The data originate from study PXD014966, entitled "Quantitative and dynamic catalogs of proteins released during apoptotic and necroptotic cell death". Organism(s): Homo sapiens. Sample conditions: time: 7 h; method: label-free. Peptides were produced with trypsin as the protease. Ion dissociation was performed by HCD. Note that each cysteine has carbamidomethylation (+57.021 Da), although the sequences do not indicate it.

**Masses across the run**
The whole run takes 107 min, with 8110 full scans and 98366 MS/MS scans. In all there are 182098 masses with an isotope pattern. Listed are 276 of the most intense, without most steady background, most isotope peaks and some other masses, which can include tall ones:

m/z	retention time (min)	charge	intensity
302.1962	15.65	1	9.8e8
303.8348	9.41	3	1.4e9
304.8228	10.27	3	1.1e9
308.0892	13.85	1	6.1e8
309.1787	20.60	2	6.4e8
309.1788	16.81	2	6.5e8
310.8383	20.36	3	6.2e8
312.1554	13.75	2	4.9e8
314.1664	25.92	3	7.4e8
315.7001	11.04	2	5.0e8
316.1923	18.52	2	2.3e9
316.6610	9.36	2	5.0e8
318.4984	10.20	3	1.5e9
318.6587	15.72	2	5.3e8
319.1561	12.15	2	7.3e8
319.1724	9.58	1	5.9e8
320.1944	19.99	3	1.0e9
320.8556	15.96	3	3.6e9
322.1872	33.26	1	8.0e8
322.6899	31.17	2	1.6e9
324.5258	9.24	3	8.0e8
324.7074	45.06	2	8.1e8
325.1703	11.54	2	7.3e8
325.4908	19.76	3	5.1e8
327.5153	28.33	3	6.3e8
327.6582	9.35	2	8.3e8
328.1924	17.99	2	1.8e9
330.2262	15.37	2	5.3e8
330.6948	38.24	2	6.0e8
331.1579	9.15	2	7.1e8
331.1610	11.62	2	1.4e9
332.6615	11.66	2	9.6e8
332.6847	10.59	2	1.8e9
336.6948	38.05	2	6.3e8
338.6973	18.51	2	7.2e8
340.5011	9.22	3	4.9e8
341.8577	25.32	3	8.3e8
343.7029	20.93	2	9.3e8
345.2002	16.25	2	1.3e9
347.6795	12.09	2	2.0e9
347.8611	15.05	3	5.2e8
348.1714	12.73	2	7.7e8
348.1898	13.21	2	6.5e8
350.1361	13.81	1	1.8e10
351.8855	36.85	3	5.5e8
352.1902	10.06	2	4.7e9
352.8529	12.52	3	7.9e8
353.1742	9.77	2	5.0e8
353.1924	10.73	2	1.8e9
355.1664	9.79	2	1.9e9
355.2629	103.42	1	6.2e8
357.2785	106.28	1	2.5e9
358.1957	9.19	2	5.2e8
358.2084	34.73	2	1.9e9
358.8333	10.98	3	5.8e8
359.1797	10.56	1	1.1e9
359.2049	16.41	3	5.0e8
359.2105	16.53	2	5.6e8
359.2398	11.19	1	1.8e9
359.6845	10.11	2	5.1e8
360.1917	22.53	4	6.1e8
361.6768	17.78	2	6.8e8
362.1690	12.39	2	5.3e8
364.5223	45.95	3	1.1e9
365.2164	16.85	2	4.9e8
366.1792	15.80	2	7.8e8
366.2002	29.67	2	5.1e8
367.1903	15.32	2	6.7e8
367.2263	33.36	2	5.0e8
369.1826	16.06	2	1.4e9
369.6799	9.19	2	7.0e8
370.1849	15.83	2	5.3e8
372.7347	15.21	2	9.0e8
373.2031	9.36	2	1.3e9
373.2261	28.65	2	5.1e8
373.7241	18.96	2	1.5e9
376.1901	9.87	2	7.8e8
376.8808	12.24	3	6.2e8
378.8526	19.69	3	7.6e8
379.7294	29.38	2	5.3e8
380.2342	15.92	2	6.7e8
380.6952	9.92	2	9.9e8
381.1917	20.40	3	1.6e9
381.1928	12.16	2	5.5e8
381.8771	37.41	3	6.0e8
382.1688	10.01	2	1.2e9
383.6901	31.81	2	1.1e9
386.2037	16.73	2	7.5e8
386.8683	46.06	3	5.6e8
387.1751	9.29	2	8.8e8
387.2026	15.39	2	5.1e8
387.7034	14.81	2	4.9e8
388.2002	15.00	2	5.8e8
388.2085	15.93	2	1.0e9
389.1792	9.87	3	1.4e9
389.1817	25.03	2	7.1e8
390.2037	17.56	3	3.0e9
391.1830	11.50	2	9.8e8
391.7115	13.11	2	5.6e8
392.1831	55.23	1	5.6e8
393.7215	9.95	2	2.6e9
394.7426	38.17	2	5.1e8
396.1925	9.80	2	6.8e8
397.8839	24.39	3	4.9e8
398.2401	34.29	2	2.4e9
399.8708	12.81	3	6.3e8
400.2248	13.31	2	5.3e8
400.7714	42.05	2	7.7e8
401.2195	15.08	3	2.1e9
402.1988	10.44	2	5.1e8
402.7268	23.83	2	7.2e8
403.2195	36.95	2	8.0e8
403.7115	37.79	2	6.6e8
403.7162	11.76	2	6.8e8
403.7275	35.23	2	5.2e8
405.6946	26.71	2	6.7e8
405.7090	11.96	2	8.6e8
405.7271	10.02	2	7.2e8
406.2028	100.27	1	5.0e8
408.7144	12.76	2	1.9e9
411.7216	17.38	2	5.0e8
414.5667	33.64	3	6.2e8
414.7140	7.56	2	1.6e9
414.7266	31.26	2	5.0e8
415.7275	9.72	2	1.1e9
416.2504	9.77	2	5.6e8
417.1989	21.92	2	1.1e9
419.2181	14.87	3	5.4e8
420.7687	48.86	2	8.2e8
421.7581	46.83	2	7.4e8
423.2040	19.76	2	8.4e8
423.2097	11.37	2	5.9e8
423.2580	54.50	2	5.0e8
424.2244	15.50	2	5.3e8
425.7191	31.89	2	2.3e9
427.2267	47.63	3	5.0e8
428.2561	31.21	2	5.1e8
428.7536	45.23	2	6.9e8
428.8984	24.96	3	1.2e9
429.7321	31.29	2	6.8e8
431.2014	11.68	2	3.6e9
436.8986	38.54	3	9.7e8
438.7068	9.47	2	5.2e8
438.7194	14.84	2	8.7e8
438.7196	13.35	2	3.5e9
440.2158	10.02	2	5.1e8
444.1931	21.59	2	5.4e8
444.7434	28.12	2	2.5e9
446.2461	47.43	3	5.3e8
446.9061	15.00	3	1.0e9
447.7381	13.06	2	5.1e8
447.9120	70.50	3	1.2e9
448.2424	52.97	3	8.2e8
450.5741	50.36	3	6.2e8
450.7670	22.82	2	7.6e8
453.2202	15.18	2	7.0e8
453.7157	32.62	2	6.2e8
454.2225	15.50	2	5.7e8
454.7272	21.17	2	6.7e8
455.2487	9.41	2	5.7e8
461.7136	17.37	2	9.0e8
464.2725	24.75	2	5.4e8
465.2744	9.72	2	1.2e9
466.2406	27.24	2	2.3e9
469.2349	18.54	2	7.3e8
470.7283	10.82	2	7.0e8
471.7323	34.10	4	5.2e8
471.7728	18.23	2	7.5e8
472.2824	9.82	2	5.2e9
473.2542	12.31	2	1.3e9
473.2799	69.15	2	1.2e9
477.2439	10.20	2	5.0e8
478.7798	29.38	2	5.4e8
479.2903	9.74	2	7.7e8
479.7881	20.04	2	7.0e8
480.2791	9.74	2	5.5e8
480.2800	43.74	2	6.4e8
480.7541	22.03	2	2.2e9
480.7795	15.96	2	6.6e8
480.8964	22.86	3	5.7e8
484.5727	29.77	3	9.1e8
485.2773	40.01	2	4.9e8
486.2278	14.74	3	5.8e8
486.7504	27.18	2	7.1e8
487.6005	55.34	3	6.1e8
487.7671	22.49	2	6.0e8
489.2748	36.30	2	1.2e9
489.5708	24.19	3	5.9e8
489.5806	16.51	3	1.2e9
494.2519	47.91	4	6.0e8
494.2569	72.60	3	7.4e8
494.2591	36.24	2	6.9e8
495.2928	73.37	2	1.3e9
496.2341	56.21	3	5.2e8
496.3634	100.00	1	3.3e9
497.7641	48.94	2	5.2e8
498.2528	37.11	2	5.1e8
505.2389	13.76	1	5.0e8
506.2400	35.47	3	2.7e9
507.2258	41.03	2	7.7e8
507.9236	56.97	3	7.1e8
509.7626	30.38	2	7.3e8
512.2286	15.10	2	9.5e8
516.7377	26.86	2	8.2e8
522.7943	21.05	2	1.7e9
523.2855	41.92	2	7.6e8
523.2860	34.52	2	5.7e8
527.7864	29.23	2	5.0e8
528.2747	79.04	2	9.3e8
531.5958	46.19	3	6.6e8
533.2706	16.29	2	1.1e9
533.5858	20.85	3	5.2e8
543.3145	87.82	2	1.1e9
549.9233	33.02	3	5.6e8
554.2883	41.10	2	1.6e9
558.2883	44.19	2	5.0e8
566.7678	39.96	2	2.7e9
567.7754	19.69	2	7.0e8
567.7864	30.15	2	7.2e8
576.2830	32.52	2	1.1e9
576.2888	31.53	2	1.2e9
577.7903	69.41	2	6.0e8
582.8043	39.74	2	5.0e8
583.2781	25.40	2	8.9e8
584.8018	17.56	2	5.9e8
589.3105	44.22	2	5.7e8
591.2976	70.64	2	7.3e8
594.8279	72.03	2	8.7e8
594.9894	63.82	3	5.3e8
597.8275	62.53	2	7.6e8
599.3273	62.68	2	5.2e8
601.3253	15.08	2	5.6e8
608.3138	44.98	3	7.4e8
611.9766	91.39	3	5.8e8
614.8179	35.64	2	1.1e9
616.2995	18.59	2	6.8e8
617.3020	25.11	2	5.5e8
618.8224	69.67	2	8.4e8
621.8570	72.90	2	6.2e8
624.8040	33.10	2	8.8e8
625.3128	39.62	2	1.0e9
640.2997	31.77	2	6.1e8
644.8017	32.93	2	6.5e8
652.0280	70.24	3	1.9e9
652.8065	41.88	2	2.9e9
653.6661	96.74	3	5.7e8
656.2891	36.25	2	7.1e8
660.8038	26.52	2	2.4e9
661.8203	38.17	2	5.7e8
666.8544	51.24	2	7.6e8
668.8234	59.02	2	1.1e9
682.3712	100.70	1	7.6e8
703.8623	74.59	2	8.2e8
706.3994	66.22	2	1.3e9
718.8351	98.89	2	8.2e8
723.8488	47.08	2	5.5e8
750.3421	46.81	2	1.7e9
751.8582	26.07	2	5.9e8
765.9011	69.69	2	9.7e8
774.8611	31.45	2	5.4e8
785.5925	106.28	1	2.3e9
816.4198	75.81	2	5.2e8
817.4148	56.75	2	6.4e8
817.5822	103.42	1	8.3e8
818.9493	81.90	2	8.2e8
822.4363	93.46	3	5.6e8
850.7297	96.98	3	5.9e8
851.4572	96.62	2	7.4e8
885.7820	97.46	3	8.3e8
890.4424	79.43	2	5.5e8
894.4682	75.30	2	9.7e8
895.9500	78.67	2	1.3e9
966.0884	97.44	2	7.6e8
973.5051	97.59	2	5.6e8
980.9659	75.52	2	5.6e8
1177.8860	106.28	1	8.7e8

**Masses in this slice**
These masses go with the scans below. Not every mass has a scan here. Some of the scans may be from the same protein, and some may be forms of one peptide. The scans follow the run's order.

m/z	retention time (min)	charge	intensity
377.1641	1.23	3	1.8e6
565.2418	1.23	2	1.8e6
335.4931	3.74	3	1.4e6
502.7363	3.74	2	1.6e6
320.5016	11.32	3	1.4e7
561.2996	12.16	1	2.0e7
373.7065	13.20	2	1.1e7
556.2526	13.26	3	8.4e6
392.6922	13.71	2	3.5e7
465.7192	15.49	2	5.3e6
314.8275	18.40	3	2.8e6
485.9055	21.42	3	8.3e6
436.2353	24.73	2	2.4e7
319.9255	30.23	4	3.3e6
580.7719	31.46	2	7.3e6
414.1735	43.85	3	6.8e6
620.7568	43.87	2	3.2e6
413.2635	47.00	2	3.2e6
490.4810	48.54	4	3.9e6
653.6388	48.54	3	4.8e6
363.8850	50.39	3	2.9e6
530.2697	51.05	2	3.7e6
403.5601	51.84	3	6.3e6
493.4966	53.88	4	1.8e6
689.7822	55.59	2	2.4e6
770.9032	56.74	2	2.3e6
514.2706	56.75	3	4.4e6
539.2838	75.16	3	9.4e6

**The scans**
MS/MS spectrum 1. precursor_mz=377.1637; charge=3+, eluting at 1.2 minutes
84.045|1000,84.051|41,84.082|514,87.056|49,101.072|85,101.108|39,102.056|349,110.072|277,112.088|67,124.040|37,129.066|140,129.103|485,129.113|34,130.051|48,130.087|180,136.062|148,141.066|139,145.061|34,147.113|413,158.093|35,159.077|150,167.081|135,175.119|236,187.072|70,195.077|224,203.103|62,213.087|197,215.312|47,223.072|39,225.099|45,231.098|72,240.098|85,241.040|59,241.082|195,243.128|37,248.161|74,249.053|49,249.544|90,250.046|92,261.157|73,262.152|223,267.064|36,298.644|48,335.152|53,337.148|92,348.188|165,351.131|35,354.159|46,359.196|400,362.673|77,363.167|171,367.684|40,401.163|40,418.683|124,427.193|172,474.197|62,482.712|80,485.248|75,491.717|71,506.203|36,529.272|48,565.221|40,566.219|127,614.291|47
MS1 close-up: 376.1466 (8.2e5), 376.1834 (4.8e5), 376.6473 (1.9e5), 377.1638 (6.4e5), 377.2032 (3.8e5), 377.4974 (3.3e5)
Possible peptides: {"EEEQEHSNK": "very strong"}
Protein: Nucleolar GTP-binding protein 2 (GNL2, Q13823)
Fragment matches: 84.045 -> immonium E-H2O, 84.082 -> immonium K-NH3, 129.103 -> y1-H2O, 147.113 -> y1, 102.056 -> a1, 110.072 -> immonium H, 241.082 -> b2-H2O, 130.087 -> y1-NH3, 427.193 -> y7-H2O++, 363.167 -> y6-NH3++, 348.188 -> y3, 101.072 -> immonium Q, 362.673 -> y6-H2O++, 485.248 -> y4, 261.157 -> y2, 231.098 -> a2, 491.717 -> y8-H2O++, 87.056 -> immonium N, 298.644 -> y5-H2O++, 614.291 -> y5, 101.108 -> immonium K, 243.128 -> y4++

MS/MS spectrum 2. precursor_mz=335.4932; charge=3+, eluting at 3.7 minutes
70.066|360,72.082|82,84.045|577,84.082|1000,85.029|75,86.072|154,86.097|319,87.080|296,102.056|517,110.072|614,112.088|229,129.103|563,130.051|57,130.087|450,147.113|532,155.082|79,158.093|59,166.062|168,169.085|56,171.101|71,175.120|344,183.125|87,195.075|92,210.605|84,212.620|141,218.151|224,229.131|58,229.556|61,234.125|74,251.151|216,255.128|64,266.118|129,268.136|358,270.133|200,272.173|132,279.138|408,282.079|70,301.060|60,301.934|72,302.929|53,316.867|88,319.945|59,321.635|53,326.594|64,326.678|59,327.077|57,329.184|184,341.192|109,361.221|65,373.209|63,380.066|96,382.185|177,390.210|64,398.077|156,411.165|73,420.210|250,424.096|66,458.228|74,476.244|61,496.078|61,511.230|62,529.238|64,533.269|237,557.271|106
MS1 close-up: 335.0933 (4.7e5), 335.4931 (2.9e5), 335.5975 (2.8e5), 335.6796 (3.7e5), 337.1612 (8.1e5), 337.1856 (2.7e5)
Possible peptides: {"ERNEEEAK": "strong"}
Protein: Serine/Arginine-related protein 53 (RSRC1, Q96IZ7)
Fragment matches: 84.082 -> immonium K-NH3, 84.045 -> immonium E-H2O, 129.103 -> y1-H2O, 147.113 -> y1, 102.056 -> a1, 130.087 -> y1-NH3, 268.136 -> b2-H2O, 112.088 -> immonium R-NH3, 218.151 -> y2, 329.184 -> y3-H2O, 382.185 -> b3-H2O, 458.228 -> y4-H2O, 529.238 -> b4, 511.230 -> b4-H2O, 476.244 -> y4

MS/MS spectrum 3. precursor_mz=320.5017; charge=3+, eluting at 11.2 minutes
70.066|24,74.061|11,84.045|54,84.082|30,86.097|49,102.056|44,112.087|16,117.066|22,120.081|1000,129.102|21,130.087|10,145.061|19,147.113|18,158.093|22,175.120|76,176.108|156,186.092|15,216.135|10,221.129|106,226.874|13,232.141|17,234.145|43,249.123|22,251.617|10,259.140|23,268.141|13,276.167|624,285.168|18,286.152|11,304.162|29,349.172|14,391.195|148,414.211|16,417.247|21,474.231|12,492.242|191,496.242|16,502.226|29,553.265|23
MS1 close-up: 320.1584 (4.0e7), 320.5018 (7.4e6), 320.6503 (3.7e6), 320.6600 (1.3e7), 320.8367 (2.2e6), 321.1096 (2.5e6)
Possible peptides: {"RQEEIER": "weak", "RQEELER": "very weak"}
These differ only by I and L, which have the same mass.
Protein: Cell division cycle and apoptosis regulator protein 1 (CCAR1, Q8IX12) (or a close relative)
Fragment matches, assuming the first: 175.120 -> y1, 84.045 -> immonium E-H2O, 86.097 -> immonium L/I, 102.056 -> immonium E, 304.162 -> y2, 158.093 -> y1-NH3, 417.247 -> y3, 285.168 -> b2, 112.087 -> immonium R-NH3, 414.211 -> b3, 268.141 -> b2-NH3, 286.152 -> y2-H2O

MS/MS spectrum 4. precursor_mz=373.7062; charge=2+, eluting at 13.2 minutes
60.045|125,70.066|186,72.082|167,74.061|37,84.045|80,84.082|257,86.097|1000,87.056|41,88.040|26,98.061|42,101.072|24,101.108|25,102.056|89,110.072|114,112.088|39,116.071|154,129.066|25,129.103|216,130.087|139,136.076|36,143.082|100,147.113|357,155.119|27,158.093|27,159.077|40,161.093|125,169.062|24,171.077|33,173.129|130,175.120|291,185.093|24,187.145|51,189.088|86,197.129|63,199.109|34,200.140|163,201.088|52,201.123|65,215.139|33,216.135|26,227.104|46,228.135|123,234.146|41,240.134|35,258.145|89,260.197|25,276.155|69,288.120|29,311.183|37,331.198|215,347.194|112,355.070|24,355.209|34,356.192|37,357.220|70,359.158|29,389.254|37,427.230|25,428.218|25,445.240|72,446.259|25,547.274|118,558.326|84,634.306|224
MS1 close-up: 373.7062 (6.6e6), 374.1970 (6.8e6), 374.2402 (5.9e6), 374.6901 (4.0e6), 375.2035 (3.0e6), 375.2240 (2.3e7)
Possible peptides: {"STINPSK": "very strong"}
Protein: Nucleolar GTP-binding protein 2 (GNL2, Q13823)
Fragment matches: 86.097 -> immonium L/I, 147.113 -> y1, 84.082 -> immonium K-NH3, 129.103 -> y1-H2O, 331.198 -> y3, 70.066 -> immonium P, 200.140 -> internal IN-CO, 130.087 -> y1-NH3, 60.045 -> a1, 161.093 -> a2, 228.135 -> internal IN, 189.088 -> b2, 558.326 -> y5, 445.240 -> y4, 197.129 -> internal TI-H2O, 187.145 -> internal TI-CO, 87.056 -> immonium N, 234.146 -> y2, 74.061 -> immonium T, 171.077 -> b2-H2O, 215.139 -> internal TI, 216.135 -> y2-H2O, 101.108 -> immonium K, 428.218 -> y4-NH3, 427.230 -> y4-H2O, 185.093 -> internal PS

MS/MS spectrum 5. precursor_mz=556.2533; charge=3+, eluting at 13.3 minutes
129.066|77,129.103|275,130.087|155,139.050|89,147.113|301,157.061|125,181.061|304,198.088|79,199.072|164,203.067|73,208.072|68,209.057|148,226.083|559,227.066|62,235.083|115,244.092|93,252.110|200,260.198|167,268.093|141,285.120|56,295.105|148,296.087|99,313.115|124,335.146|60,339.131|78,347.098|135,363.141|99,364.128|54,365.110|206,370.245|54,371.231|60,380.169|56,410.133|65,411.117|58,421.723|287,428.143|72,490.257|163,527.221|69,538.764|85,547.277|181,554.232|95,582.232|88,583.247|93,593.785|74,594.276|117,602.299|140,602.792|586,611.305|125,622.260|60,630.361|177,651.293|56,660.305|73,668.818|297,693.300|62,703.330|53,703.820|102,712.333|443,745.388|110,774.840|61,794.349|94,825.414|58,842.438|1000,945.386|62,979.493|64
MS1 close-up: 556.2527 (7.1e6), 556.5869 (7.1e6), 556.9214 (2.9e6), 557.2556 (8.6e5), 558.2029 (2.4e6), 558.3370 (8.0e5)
Possible peptides: {"ENSDQNHPDNQQLK": "very strong"}
Protein: Kinesin-like protein KIF15 (KIF15, Q9NS87)
Fragment matches: 842.438 -> y7, 602.792 -> y10-NH3++, 226.083 -> b2-H2O, 712.333 -> y12++, 147.113 -> y1, 668.818 -> y11++, 421.723 -> y7++, 129.103 -> y1-H2O, 252.110 -> internal NH, 547.277 -> y9++, 630.361 -> y5, 260.198 -> y2, 490.257 -> y8++, 130.087 -> y1-NH3, 602.299 -> y10-H2O++, 611.305 -> y10++, 313.115 -> b3-H2O, 745.388 -> y6, 703.820 -> y12-NH3++, 244.092 -> b2, 583.247 -> internal PDNQQ, 538.764 -> y9-NH3++, 660.305 -> y11-NH3++, 203.067 -> internal SD, 428.143 -> b4-H2O, 979.493 -> y8, 227.066 -> b2-NH3, 371.231 -> y3-NH3, 825.414 -> y7-NH3, 380.169 -> internal QNH, 370.245 -> y3-H2O, 703.330 -> y12-H2O++

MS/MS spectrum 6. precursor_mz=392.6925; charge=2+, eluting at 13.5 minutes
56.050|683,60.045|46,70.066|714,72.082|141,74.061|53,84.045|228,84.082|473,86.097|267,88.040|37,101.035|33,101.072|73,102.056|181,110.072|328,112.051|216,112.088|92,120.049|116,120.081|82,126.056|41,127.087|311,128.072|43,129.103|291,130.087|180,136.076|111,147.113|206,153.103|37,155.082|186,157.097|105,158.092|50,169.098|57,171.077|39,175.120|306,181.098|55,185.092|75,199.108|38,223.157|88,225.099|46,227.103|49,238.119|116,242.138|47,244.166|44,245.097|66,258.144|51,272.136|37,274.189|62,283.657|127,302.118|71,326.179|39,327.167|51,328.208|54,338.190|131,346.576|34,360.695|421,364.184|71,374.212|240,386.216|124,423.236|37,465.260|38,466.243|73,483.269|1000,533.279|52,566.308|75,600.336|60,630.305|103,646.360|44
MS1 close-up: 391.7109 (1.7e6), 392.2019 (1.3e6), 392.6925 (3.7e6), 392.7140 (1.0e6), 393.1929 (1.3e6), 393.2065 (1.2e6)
Possible peptides: {"GPM(ox)PPNR": "very strong"}
Protein: Serrate RNA effector molecule homolog (SRRT, Q9BXP5)
Fragment matches: 483.269 -> y4, 70.066 -> immonium P, 360.695 -> precursor-CH4SO++, 127.087 -> a2, 175.120 -> y1, 155.082 -> b2, 386.216 -> y3, 238.119 -> b3-CH4SO, 630.305 -> y5, 112.088 -> immonium R-NH3, 566.308 -> y5-CH4SO, 466.243 -> y4-NH3, 302.118 -> b3, 364.184 -> y6++, 158.092 -> y1-NH3, 242.138 -> y4++, 465.260 -> y4-H2O, 272.136 -> y2-NH3

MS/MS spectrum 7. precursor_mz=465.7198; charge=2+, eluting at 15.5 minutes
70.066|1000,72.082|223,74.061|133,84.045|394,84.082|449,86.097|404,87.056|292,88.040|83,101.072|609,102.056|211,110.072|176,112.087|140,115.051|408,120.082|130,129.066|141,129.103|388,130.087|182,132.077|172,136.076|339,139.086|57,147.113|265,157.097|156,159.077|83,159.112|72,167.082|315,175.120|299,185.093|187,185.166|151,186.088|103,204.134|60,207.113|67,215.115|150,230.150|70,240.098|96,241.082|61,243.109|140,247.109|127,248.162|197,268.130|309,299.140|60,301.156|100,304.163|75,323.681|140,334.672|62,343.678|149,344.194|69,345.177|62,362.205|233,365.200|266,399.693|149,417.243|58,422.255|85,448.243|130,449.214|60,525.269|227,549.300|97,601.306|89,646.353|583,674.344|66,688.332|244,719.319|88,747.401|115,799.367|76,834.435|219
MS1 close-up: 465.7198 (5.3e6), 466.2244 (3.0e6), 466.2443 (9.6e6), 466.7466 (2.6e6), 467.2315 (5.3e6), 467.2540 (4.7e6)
Possible peptides: {"GGQYYNTK": "very strong"}
Protein: G-patch domain and KOW motifs-containing protein (GPKOW, Q92917)
Fragment matches: 101.072 -> immonium Q, 84.082 -> immonium K-NH3, 115.051 -> b2, 84.045 -> immonium Q-NH3, 129.103 -> y1-H2O, 136.076 -> immonium Y, 87.056 -> a2, 147.113 -> y1, 688.332 -> y5, 362.205 -> y3, 525.269 -> y4, 248.162 -> y2, 130.087 -> y1-NH3, 215.115 -> a3, 399.693 -> y6-H2O++, 243.109 -> b3, 74.061 -> immonium T, 799.367 -> y6-NH3, 230.150 -> y2-H2O, 344.194 -> y3-H2O, 345.177 -> y3-NH3

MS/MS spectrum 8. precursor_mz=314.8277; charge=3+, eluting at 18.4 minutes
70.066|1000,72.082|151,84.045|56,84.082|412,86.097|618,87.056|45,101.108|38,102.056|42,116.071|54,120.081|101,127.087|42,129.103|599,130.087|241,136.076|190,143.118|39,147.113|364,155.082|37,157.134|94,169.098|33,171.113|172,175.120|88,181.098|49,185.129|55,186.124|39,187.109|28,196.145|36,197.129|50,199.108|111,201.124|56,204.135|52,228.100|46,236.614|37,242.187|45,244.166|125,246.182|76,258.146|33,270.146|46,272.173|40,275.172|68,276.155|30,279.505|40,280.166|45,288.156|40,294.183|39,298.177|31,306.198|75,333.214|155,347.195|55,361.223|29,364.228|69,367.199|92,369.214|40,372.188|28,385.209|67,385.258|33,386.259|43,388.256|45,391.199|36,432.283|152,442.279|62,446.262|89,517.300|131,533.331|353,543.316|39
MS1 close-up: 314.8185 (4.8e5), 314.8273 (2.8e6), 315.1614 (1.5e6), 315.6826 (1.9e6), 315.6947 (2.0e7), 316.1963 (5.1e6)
Possible peptides: {"KNEYNFK": "moderate"}
Protein: Kinesin-like protein KIF15 (KIF15, Q9NS87), if the peptide is right
Fragment matches: 129.103 -> y1-H2O, 84.082 -> immonium K-NH3, 147.113 -> y1, 130.087 -> y1-NH3, 136.076 -> immonium Y, 120.081 -> immonium F, 84.045 -> immonium E-H2O, 87.056 -> immonium N, 102.056 -> immonium E, 294.183 -> y2, 101.108 -> a1, 391.199 -> y3-NH3, 372.188 -> b3

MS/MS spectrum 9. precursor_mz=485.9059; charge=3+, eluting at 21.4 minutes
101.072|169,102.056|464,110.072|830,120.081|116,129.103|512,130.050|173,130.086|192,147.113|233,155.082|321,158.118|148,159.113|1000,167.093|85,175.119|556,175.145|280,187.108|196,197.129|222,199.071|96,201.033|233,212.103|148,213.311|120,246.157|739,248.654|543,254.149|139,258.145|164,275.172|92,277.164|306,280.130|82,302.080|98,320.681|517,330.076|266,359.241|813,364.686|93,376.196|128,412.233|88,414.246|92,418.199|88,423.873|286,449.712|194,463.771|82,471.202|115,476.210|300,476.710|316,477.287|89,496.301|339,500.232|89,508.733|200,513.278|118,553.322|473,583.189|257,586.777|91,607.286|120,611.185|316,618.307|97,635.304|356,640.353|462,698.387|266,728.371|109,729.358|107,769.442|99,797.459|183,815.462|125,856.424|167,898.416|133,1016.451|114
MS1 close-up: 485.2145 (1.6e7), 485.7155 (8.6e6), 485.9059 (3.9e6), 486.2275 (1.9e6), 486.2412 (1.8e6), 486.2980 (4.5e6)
Possible peptides: unidentified

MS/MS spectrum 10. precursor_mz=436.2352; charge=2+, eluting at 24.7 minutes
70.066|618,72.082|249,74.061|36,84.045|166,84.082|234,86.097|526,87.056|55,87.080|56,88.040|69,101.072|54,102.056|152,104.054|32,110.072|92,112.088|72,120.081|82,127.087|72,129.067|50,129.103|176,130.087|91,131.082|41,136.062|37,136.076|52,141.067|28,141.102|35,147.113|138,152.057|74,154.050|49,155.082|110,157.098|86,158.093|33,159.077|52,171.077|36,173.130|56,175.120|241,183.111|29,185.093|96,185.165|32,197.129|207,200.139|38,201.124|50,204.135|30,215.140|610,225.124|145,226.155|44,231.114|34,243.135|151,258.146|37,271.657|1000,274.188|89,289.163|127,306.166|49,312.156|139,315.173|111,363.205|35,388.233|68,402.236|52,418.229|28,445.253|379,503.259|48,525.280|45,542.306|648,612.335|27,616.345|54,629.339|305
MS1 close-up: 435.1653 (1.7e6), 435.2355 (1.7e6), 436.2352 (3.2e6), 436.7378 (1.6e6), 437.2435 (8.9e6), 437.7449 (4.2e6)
Possible peptides: {"ELSPGVNR": "very strong"}
Protein: Serrate RNA effector molecule homolog (SRRT, Q9BXP5)
Fragment matches: 271.657 -> y5++, 542.306 -> y5, 70.066 -> immonium P, 215.140 -> a2, 86.097 -> immonium L/I, 445.253 -> y4, 629.339 -> y6, 72.082 -> immonium V, 175.120 -> y1, 129.103 -> internal GV-CO, 84.045 -> immonium E-H2O, 102.056 -> a1, 243.135 -> b2, 225.124 -> b2-H2O, 312.156 -> b3-H2O, 289.163 -> y2, 315.173 -> y6++, 155.082 -> internal PG, 185.093 -> internal SP, 157.098 -> internal GV, 112.088 -> immonium R-NH3, 127.087 -> internal PG-CO, 388.233 -> y3, 173.130 -> internal LS-CO, 87.056 -> immonium N, 201.124 -> internal LS, 306.166 -> y6-H2O++, 525.280 -> y5-NH3, 363.205 -> y7-NH3++, 158.093 -> y1-NH3

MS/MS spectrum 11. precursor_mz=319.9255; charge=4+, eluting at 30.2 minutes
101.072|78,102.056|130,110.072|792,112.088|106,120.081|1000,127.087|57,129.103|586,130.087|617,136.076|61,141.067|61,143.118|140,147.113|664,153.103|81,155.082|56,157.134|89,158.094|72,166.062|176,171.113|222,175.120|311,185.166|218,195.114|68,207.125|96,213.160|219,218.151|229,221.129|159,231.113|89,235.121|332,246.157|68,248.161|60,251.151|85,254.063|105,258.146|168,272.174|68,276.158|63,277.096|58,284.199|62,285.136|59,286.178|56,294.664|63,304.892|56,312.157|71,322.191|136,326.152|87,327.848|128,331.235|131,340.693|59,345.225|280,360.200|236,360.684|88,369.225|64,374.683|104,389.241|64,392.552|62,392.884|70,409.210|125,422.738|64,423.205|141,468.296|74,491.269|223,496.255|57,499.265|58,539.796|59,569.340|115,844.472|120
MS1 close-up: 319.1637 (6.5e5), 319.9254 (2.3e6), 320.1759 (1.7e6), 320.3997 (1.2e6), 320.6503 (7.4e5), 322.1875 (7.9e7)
Possible peptides: {"TPPHFQTHLAK": "very strong"}
Protein: Kinesin-like protein KIF15 (KIF15, Q9NS87)
Fragment matches: 120.081 -> immonium F, 110.072 -> immonium H, 147.113 -> y1, 130.087 -> y1-NH3, 129.103 -> y1-H2O, 235.121 -> internal PH, 360.200 -> y9+++, 218.151 -> y2, 491.269 -> y8++, 171.113 -> a2, 322.191 -> internal HLA, 331.235 -> y3, 327.848 -> y8+++, 844.472 -> y7, 569.340 -> y5, 207.125 -> internal PH-CO, 251.151 -> internal HL, 101.072 -> immonium Q, 468.296 -> y4, 392.884 -> y10+++ isotope, 195.114 -> internal PP, 422.738 -> y7++, 294.664 -> y10++++, 392.552 -> y10+++, 285.136 -> internal HF, 539.796 -> y9++, 340.693 -> y6-NH3++

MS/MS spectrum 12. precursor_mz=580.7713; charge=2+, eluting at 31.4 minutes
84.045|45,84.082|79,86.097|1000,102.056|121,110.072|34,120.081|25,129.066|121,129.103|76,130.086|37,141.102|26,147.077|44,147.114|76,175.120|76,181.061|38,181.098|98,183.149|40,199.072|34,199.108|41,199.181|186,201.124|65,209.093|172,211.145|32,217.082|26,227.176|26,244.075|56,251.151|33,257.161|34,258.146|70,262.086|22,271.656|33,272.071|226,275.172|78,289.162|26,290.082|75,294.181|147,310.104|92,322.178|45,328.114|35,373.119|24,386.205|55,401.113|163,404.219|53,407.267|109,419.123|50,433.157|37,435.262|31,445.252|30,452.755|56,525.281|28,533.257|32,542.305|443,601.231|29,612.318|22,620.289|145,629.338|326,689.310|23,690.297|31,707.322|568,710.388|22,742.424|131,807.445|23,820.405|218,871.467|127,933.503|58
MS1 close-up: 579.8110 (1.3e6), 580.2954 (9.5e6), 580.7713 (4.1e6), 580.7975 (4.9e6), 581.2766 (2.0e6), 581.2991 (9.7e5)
Against scan 10, the neutral mass is about 289.07 Da heavier. Shared peaks include that scan's y1, y2, y4, y5, y5++ and y6.
Possible peptides: {"ECELSPGVNR": "very strong"}
Protein: Serrate RNA effector molecule homolog (SRRT, Q9BXP5)
Fragment matches: 86.097 -> immonium L/I, 542.305 -> y5, 629.338 -> y6, 272.071 -> b2-H2O, 401.113 -> b3-H2O, 742.424 -> y7, 871.467 -> y8, 102.056 -> a1, 175.120 -> y1, 290.082 -> b2, 201.124 -> internal LS, 419.123 -> b3, 84.045 -> immonium E-H2O, 271.656 -> y5++, 445.252 -> y4, 601.231 -> b5-H2O, 525.281 -> y5-NH3, 289.162 -> y2, 612.318 -> y6-NH3, 262.086 -> a2
Further peaks fit a co-eluting peptide: EPIISSEEQK [z=2] - 147.114 -> y1, 275.172 -> y2, 533.257 -> y4, 620.289 -> y5, 707.322 -> y6, 820.405 -> y7

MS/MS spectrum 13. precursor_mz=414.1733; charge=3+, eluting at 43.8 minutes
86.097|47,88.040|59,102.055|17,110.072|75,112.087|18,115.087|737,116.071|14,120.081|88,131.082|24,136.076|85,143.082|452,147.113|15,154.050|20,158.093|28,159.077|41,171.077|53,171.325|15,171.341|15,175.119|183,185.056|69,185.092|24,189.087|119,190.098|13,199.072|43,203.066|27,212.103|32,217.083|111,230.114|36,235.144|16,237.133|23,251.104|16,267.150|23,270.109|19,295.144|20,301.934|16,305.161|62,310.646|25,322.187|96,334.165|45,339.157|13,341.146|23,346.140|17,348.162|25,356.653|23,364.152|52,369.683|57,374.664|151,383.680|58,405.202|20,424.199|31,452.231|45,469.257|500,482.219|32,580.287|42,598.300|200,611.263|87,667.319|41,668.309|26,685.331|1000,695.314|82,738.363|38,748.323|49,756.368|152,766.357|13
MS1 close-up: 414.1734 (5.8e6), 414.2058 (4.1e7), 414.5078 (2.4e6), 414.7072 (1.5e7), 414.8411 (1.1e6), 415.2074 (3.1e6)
Possible peptides: {"DDYVHEFCR": "strong", "DDYVHECFR": "very weak"}
Two adjacent residues could be the other way round.
Protein: NEDD8-activating enzyme E1 regulatory subunit (NAE1, Q13564)
Fragment matches, assuming the first: 175.119 -> y1, 374.664 -> y5++, 120.081 -> immonium F, 611.263 -> y4, 136.076 -> immonium Y, 110.072 -> immonium H, 88.040 -> a1, 748.323 -> y5, 482.219 -> y3, 424.199 -> y6++, 158.093 -> y1-NH3, 203.066 -> a2, 112.087 -> immonium R-NH3, 102.055 -> immonium E

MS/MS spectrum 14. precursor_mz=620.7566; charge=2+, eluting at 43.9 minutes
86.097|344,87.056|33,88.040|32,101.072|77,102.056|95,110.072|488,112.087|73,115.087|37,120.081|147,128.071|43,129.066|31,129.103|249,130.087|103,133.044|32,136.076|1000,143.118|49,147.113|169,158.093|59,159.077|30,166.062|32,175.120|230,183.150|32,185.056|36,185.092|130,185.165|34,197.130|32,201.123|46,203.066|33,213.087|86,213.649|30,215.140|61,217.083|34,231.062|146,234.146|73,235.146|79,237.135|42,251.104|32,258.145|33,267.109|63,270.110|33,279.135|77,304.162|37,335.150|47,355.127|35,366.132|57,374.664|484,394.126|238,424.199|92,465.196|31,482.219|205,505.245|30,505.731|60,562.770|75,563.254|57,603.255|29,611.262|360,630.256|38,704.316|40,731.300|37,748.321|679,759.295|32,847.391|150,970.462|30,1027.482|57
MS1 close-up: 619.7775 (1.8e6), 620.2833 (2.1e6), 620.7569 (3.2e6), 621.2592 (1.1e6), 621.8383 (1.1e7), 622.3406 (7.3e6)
Same neutral mass as scan 13, in a different charge state and at about the same time. Recurring here: that scan's y1, y3, y4, y5, y5++ and y6++.
Possible peptides: {"DDYVHEFCR": "very strong"}
Protein: NEDD8-activating enzyme E1 regulatory subunit (NAE1, Q13564)
Fragment matches: 136.076 -> immonium Y, 748.321 -> y5, 110.072 -> immonium H, 374.664 -> y5++, 611.262 -> y4, 394.126 -> b3, 175.120 -> y1, 482.219 -> y3, 847.391 -> y6, 120.081 -> immonium F, 231.062 -> b2, 102.056 -> immonium E, 424.199 -> y6++, 112.087 -> immonium R-NH3, 267.109 -> internal HE, 505.731 -> y7++, 158.093 -> y1-NH3, 366.132 -> a3, 335.150 -> y2, 237.135 -> internal VH, 630.256 -> b5, 731.300 -> y5-NH3, 203.066 -> a2, 133.044 -> immonium C(cam), 88.040 -> a1, 759.295 -> b6, 465.196 -> y3-NH3

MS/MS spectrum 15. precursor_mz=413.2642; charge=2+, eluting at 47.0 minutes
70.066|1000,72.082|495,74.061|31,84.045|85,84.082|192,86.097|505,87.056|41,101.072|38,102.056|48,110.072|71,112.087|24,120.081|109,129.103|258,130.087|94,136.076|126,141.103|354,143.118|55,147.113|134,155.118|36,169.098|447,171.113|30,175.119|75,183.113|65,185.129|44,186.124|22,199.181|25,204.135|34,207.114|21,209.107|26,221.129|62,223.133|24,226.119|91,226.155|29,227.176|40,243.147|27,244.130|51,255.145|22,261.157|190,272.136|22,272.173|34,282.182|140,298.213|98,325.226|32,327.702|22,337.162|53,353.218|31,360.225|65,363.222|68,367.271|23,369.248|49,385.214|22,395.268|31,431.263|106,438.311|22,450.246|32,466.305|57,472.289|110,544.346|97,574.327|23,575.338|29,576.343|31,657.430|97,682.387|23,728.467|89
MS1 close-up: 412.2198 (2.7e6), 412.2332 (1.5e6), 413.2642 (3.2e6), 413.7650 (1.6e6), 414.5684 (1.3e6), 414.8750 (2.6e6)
Possible peptides: {"PALLAVNK": "very strong"}
Protein: GTP-binding protein 10 (GTPBP10, A4D1E9)
Fragment matches: 70.066 -> immonium P, 86.097 -> immonium L/I, 72.082 -> immonium V, 169.098 -> b2, 141.103 -> a2, 129.103 -> y1-H2O, 84.082 -> immonium K-NH3, 261.157 -> y2, 282.182 -> b3, 147.113 -> y1, 431.263 -> y4, 298.213 -> internal ALL, 657.430 -> y6, 544.346 -> y5, 130.087 -> y1-NH3, 728.467 -> y7, 360.225 -> y3, 466.305 -> b5, 143.118 -> internal AV-CO, 244.130 -> y2-NH3, 369.248 -> internal ALLA, 185.129 -> internal AL, 87.056 -> immonium N, 227.176 -> internal LL, 395.268 -> b4, 171.113 -> internal AV, 243.147 -> y2-H2O, 199.181 -> internal LL-CO, 367.271 -> a4, 438.311 -> a5

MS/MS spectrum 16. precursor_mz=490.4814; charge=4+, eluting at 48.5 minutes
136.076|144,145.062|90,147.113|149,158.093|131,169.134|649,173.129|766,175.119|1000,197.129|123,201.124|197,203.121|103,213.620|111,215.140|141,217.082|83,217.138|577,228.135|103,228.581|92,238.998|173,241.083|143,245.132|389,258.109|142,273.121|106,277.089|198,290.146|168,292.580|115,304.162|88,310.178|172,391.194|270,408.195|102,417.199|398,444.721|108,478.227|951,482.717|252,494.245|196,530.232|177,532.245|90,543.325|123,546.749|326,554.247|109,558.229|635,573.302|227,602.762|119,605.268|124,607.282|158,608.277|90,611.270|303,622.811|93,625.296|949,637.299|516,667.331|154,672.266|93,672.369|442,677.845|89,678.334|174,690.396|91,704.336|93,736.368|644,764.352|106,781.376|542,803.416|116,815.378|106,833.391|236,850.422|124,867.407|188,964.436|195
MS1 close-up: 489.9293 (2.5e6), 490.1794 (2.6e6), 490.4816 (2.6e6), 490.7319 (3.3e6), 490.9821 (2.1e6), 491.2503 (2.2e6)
Possible peptides: {"LEHHSTQMQELFSSER": "very strong"}
Protein: Kinesin-like protein KIF15 (KIF15, Q9NS87)
Fragment matches: 175.119 -> y1, 478.227 -> y4, 625.296 -> y5, 417.199 -> b7++, 546.749 -> b9++, 611.270 -> b10++, 391.194 -> y3, 482.717 -> b8++, 833.391 -> b7, 964.436 -> b8, 607.282 -> y5-H2O, 215.140 -> a2, 158.093 -> y1-NH3, 602.762 -> b10-NH3++, 815.378 -> b7-H2O, 408.195 -> b7-H2O++, 304.162 -> y2

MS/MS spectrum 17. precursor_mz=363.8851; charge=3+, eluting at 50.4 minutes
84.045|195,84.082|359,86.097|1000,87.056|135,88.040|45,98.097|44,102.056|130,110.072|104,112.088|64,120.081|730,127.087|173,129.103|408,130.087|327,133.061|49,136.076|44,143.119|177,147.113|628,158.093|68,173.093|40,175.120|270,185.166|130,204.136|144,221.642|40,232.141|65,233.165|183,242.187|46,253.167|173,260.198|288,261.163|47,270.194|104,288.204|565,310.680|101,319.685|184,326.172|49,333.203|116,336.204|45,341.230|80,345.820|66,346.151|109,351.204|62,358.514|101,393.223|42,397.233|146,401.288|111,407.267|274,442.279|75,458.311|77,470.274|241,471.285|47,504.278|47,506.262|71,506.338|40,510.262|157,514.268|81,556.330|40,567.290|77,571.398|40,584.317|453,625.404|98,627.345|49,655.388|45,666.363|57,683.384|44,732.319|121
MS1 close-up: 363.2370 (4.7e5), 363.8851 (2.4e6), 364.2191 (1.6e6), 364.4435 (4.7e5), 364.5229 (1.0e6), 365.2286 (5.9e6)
Possible peptides: {"LRAENVFLK": "very strong"}
Protein: Kinesin-like protein KIF15 (KIF15, Q9NS87)
Fragment matches: 86.097 -> immonium L/I, 120.081 -> immonium F, 147.113 -> y1, 584.317 -> b5, 129.103 -> y1-H2O, 84.082 -> immonium K-NH3, 130.087 -> y1-NH3, 260.198 -> y2, 407.267 -> y3, 470.274 -> b4, 84.045 -> immonium E-H2O, 233.165 -> internal FL-CO, 253.167 -> b2-NH3, 127.087 -> b2-NH3++, 204.136 -> y3++, 87.056 -> immonium N, 102.056 -> immonium E, 270.194 -> b2, 341.230 -> b3, 567.290 -> b5-NH3, 442.279 -> a4, 112.088 -> immonium R-NH3, 666.363 -> b6-NH3, 261.163 -> internal FL, 242.187 -> y2-H2O, 655.388 -> a6, 683.384 -> b6, 506.338 -> y4

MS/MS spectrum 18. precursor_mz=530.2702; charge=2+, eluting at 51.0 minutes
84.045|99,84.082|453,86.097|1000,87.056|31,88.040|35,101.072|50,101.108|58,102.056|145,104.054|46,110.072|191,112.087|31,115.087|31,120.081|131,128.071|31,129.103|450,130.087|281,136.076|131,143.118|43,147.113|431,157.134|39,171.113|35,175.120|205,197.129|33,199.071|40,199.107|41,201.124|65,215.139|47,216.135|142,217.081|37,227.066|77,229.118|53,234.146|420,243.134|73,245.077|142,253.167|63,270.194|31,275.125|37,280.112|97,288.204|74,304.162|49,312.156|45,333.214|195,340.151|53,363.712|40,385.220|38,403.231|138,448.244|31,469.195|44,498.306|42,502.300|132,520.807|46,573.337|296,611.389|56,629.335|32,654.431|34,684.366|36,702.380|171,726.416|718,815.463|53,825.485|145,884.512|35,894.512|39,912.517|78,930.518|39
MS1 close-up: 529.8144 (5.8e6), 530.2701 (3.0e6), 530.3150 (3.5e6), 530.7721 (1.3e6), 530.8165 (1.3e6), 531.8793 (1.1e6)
Possible peptides: {"EDLEAVVER": "very strong"}
Protein: Tumor necrosis factor alpha-induced protein 2 (TNFAIP2, Q03169)
Fragment matches: 86.097 -> immonium L/I, 573.337 -> y5, 175.120 -> y1, 702.380 -> y6, 102.056 -> a1, 245.077 -> b2, 403.231 -> y3, 502.300 -> y4, 84.045 -> immonium E-H2O, 227.066 -> b2-H2O, 815.463 -> y7, 340.151 -> b3-H2O, 304.162 -> y2, 469.195 -> b4-H2O, 385.220 -> y3-H2O, 217.081 -> a2, 684.366 -> y6-H2O, 88.040 -> immonium D, 112.087 -> immonium R-NH3

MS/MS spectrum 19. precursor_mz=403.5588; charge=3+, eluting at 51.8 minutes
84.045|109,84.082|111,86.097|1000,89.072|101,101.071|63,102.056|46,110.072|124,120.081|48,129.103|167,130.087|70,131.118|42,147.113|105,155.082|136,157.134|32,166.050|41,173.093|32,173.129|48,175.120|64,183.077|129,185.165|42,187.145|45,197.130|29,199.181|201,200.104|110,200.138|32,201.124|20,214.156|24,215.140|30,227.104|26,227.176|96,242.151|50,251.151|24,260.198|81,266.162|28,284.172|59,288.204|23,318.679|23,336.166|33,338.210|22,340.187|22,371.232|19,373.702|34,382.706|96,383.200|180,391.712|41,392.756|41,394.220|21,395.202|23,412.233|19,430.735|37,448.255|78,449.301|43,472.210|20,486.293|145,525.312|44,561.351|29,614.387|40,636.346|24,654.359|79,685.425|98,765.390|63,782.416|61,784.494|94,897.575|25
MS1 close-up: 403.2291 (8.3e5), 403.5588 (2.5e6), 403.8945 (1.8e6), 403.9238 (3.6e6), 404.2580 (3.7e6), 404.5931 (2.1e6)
Possible peptides: {"EALIQELQHK": "very strong"}
Protein: Kinesin-like protein KIF15 (KIF15, Q9NS87)
Fragment matches: 86.097 -> immonium L/I, 199.181 -> internal LI-CO, 383.200 -> y6-NH3++, 129.103 -> y1-H2O, 183.077 -> b2-H2O, 110.072 -> immonium H, 84.082 -> immonium K-NH3, 84.045 -> immonium E-H2O, 147.113 -> y1, 382.706 -> y6-H2O++, 227.176 -> internal LI, 654.359 -> y5, 448.255 -> y7++, 130.087 -> y1-NH3, 765.390 -> y6-NH3, 101.071 -> immonium Q, 782.416 -> y6, 284.172 -> y2, 242.151 -> internal IQ, 102.056 -> a1, 525.312 -> y4, 391.712 -> y6++, 173.093 -> a2, 266.162 -> y2-H2O, 636.346 -> y5-H2O, 214.156 -> internal IQ-CO, 395.202 -> y3-NH3, 318.679 -> y5-H2O++, 394.220 -> y3-H2O, 412.233 -> y3
Further peaks fit a co-eluting peptide: AQILVAKPELK [z=3] - 200.104 -> b2, 260.198 -> y2, 486.293 -> y4, 614.387 -> y5, 685.425 -> y6, 784.494 -> y7, 897.575 -> y8

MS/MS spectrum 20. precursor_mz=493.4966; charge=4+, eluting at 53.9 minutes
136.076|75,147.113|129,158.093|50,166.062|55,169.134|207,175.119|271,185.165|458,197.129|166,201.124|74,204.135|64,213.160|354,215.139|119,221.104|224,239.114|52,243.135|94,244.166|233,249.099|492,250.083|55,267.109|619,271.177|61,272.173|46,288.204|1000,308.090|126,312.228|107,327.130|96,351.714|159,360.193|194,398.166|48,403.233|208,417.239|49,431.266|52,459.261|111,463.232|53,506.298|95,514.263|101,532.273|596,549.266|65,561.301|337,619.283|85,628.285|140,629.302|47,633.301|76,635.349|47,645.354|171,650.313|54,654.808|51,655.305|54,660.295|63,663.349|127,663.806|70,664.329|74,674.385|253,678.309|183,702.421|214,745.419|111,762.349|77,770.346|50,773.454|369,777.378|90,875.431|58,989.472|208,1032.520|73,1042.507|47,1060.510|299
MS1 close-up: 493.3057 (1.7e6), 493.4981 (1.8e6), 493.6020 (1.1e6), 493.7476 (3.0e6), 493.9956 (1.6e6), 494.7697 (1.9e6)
Possible peptides: {"EHPVIESHPDNALEDLR": "very strong"}
Protein: NEDD8-activating enzyme E1 regulatory subunit (NAE1, Q13564)
Fragment matches: 288.204 -> y2, 267.109 -> b2, 532.273 -> y4, 249.099 -> b2-H2O, 175.119 -> y1, 403.233 -> y3, 645.354 -> y5, 628.285 -> b11++, 663.349 -> internal PVIESH, 514.263 -> y4-H2O, 327.130 -> internal PDN, 619.283 -> b11-H2O++, 663.806 -> b12++, 271.177 -> y2-NH3, 655.305 -> b12-NH3++, 463.232 -> b4, 239.114 -> a2, 654.808 -> b12-H2O++, 158.093 -> y1-NH3, 398.166 -> internal PDNA, 1042.507 -> y9
Further peaks fit a co-eluting peptide: LVVLGSGGVGK [z=2] - 147.113 -> y1, 204.135 -> y2, 213.160 -> b2, 312.228 -> b3, 561.301 -> y7, 674.385 -> y8, 773.454 -> y9

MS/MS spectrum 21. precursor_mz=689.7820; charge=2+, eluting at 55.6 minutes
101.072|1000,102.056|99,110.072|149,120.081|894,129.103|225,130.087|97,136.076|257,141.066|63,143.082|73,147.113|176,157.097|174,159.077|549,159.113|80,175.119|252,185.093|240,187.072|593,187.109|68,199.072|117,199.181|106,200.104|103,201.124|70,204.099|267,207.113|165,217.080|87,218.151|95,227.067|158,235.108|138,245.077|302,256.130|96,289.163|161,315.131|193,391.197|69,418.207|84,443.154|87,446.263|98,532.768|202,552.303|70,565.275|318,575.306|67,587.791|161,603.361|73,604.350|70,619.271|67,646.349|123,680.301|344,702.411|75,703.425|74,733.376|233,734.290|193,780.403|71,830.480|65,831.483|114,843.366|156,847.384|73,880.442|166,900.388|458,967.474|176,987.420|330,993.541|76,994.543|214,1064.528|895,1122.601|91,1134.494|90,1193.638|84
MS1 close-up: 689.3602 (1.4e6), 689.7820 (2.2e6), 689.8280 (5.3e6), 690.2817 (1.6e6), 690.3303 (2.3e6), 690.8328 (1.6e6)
Possible peptides: {"EDFSGYDFENR": "very strong"}
Protein: Tetratricopeptide repeat protein 39C (TTC39C, Q8N584)
Fragment matches: 120.081 -> immonium F, 900.388 -> y7, 680.301 -> y5, 987.420 -> y8, 565.275 -> y4, 245.077 -> b2, 136.076 -> immonium Y, 175.119 -> y1, 289.163 -> y2, 227.067 -> b2-H2O, 843.366 -> y6, 102.056 -> a1, 1134.494 -> y9, 217.080 -> a2, 418.207 -> y3
Further peaks fit a co-eluting peptide: DAQPSFSAEDIAK [z=2] - 147.113 -> y1, 187.072 -> b2, 218.151 -> y2, 315.131 -> b3, 446.263 -> y4, 575.306 -> y5, 733.376 -> y7, 880.442 -> y8, 967.474 -> y9, 1064.528 -> y10

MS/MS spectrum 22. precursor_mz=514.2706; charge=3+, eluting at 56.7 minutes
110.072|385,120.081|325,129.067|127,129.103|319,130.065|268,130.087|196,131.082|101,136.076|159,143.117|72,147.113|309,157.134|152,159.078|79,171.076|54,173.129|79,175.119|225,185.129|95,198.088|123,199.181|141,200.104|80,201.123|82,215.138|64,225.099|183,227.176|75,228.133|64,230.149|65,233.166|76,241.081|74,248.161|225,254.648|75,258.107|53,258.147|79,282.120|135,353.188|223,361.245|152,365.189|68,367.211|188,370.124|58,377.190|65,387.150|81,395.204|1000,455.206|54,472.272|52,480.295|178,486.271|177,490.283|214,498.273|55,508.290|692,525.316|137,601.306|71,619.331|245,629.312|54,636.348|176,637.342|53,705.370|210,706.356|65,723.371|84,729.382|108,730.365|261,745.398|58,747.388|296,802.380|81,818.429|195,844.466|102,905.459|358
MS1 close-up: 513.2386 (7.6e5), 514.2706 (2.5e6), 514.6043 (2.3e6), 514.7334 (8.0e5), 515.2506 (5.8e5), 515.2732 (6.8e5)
Possible peptides: {"HSGLLQSAQEELTK": "very strong"}
Protein: Kinesin-like protein KIF15 (KIF15, Q9NS87)
Fragment matches: 395.204 -> b4, 508.290 -> b5, 110.072 -> immonium H, 905.459 -> y8, 129.103 -> y1-H2O, 147.113 -> y1, 747.388 -> y6, 730.365 -> y6-NH3, 619.331 -> y5, 248.161 -> y2, 353.188 -> b7-H2O++, 490.283 -> y4, 705.370 -> b7-H2O, 130.087 -> y1-NH3, 818.429 -> y7, 367.211 -> a4, 225.099 -> b2, 480.295 -> a5, 636.348 -> b6, 361.245 -> y3, 199.181 -> internal LL-CO, 282.120 -> b3, 729.382 -> y6-H2O, 131.082 -> internal SA-CO, 387.150 -> internal QEE, 200.104 -> internal AQ, 258.147 -> internal SGL, 159.078 -> internal SA, 227.176 -> internal LL, 254.648 -> b5++, 365.189 -> y6-H2O++, 230.149 -> y2-H2O, 706.356 -> b7-NH3, 377.190 -> b4-H2O, 215.138 -> internal LT, 258.107 -> internal QE

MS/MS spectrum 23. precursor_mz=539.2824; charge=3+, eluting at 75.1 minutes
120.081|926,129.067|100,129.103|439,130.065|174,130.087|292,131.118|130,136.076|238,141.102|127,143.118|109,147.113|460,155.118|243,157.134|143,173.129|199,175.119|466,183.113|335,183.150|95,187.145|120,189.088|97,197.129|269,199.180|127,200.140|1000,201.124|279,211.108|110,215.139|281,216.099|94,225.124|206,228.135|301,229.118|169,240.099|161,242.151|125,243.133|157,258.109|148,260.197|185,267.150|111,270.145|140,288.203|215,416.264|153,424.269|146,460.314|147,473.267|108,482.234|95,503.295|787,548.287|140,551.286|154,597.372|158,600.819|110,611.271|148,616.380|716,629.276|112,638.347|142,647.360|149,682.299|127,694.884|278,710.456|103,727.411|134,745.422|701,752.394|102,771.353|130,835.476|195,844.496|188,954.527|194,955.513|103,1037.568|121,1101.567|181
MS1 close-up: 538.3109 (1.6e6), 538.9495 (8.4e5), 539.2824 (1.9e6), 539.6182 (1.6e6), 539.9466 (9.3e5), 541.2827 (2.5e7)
Possible peptides: {"NLSTVM(ox)DEIHTVLK": "very strong"}
Protein: Cell division cycle and apoptosis regulator protein 1 (CCAR1, Q8IX12)
Fragment matches: 200.140 -> a2, 147.113 -> y1, 129.103 -> y1-H2O, 228.135 -> b2, 130.087 -> y1-NH3, 954.527 -> y8, 260.197 -> y2, 1101.567 -> y9, 597.372 -> y5, 551.286 -> y9++, 460.314 -> y4, 1037.568 -> y9-CH4SO, 211.108 -> b2-NH3, 600.819 -> y10++, 710.456 -> y6

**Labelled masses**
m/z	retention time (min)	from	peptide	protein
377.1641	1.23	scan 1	EEEQEHSNK	GNL2
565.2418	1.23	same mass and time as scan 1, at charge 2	EEEQEHSNK	GNL2
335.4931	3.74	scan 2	ERNEEEAK	RSRC1
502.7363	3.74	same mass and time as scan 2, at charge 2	ERNEEEAK	RSRC1
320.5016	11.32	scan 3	RQEEIER (I or L uncertain)	CCAR1 (or a close relative)
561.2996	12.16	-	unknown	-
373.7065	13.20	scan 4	STINPSK	GNL2
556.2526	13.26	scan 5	ENSDQNHPDNQQLK	KIF15
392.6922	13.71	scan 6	GPM(ox)PPNR	SRRT
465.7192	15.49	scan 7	GGQYYNTK	GPKOW
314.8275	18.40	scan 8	KNEYNFK (uncertain)	KIF15, if the peptide is right
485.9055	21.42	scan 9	unknown	-
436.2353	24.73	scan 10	ELSPGVNR	SRRT
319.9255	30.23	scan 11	TPPHFQTHLAK	KIF15
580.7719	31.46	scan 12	ECELSPGVNR	SRRT
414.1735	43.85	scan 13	DDYVHEFCR	NAE1
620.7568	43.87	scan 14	DDYVHEFCR	NAE1
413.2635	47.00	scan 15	PALLAVNK	GTPBP10
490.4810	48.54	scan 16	LEHHSTQMQELFSSER	KIF15
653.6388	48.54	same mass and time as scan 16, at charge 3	LEHHSTQMQELFSSER	KIF15
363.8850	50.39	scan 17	LRAENVFLK	KIF15
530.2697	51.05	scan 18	EDLEAVVER	TNFAIP2
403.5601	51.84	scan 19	EALIQELQHK	KIF15
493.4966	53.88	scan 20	EHPVIESHPDNALEDLR	NAE1
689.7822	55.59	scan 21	EDFSGYDFENR	TTC39C
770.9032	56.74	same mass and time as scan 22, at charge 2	HSGLLQSAQEELTK	KIF15
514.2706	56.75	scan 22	HSGLLQSAQEELTK	KIF15
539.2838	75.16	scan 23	NLSTVM(ox)DEIHTVLK	CCAR1

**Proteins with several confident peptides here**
- Scans 1 and 4: 2 peptides of Nucleolar GTP-binding protein 2 (GNL2, Q13823). These scans cover residues 10-16 and 664-672 of its 731 residues.
- Scans 3 and 23: 2 peptides of Cell division cycle and apoptosis regulator protein 1 (CCAR1, Q8IX12). These scans cover residues 708-714 and 1117-1130 of its 1150 residues. 1 of the peptides could also come from a close relative.
- Scans 5, 11, 16, 17, 19 and 22: 6 peptides of Kinesin-like protein KIF15 (KIF15, Q9NS87). These scans cover residues 750-765, 1082-1095, 1097-1106, 1144-1154, 1230-1243 and 1373-1381 of its 1388 residues. Scan 8 may belong here too.
- Scans 6, 10 and 12: 3 peptides of Serrate RNA effector molecule homolog (SRRT, Q9BXP5). These scans cover residues 489-498 and 647-653 of its 876 residues.
- Scans 13, 14 and 20: 2 peptides of NEDD8-activating enzyme E1 regulatory subunit (NAE1, Q13564). These scans cover residues 168-184 and 476-484 of its 534 residues.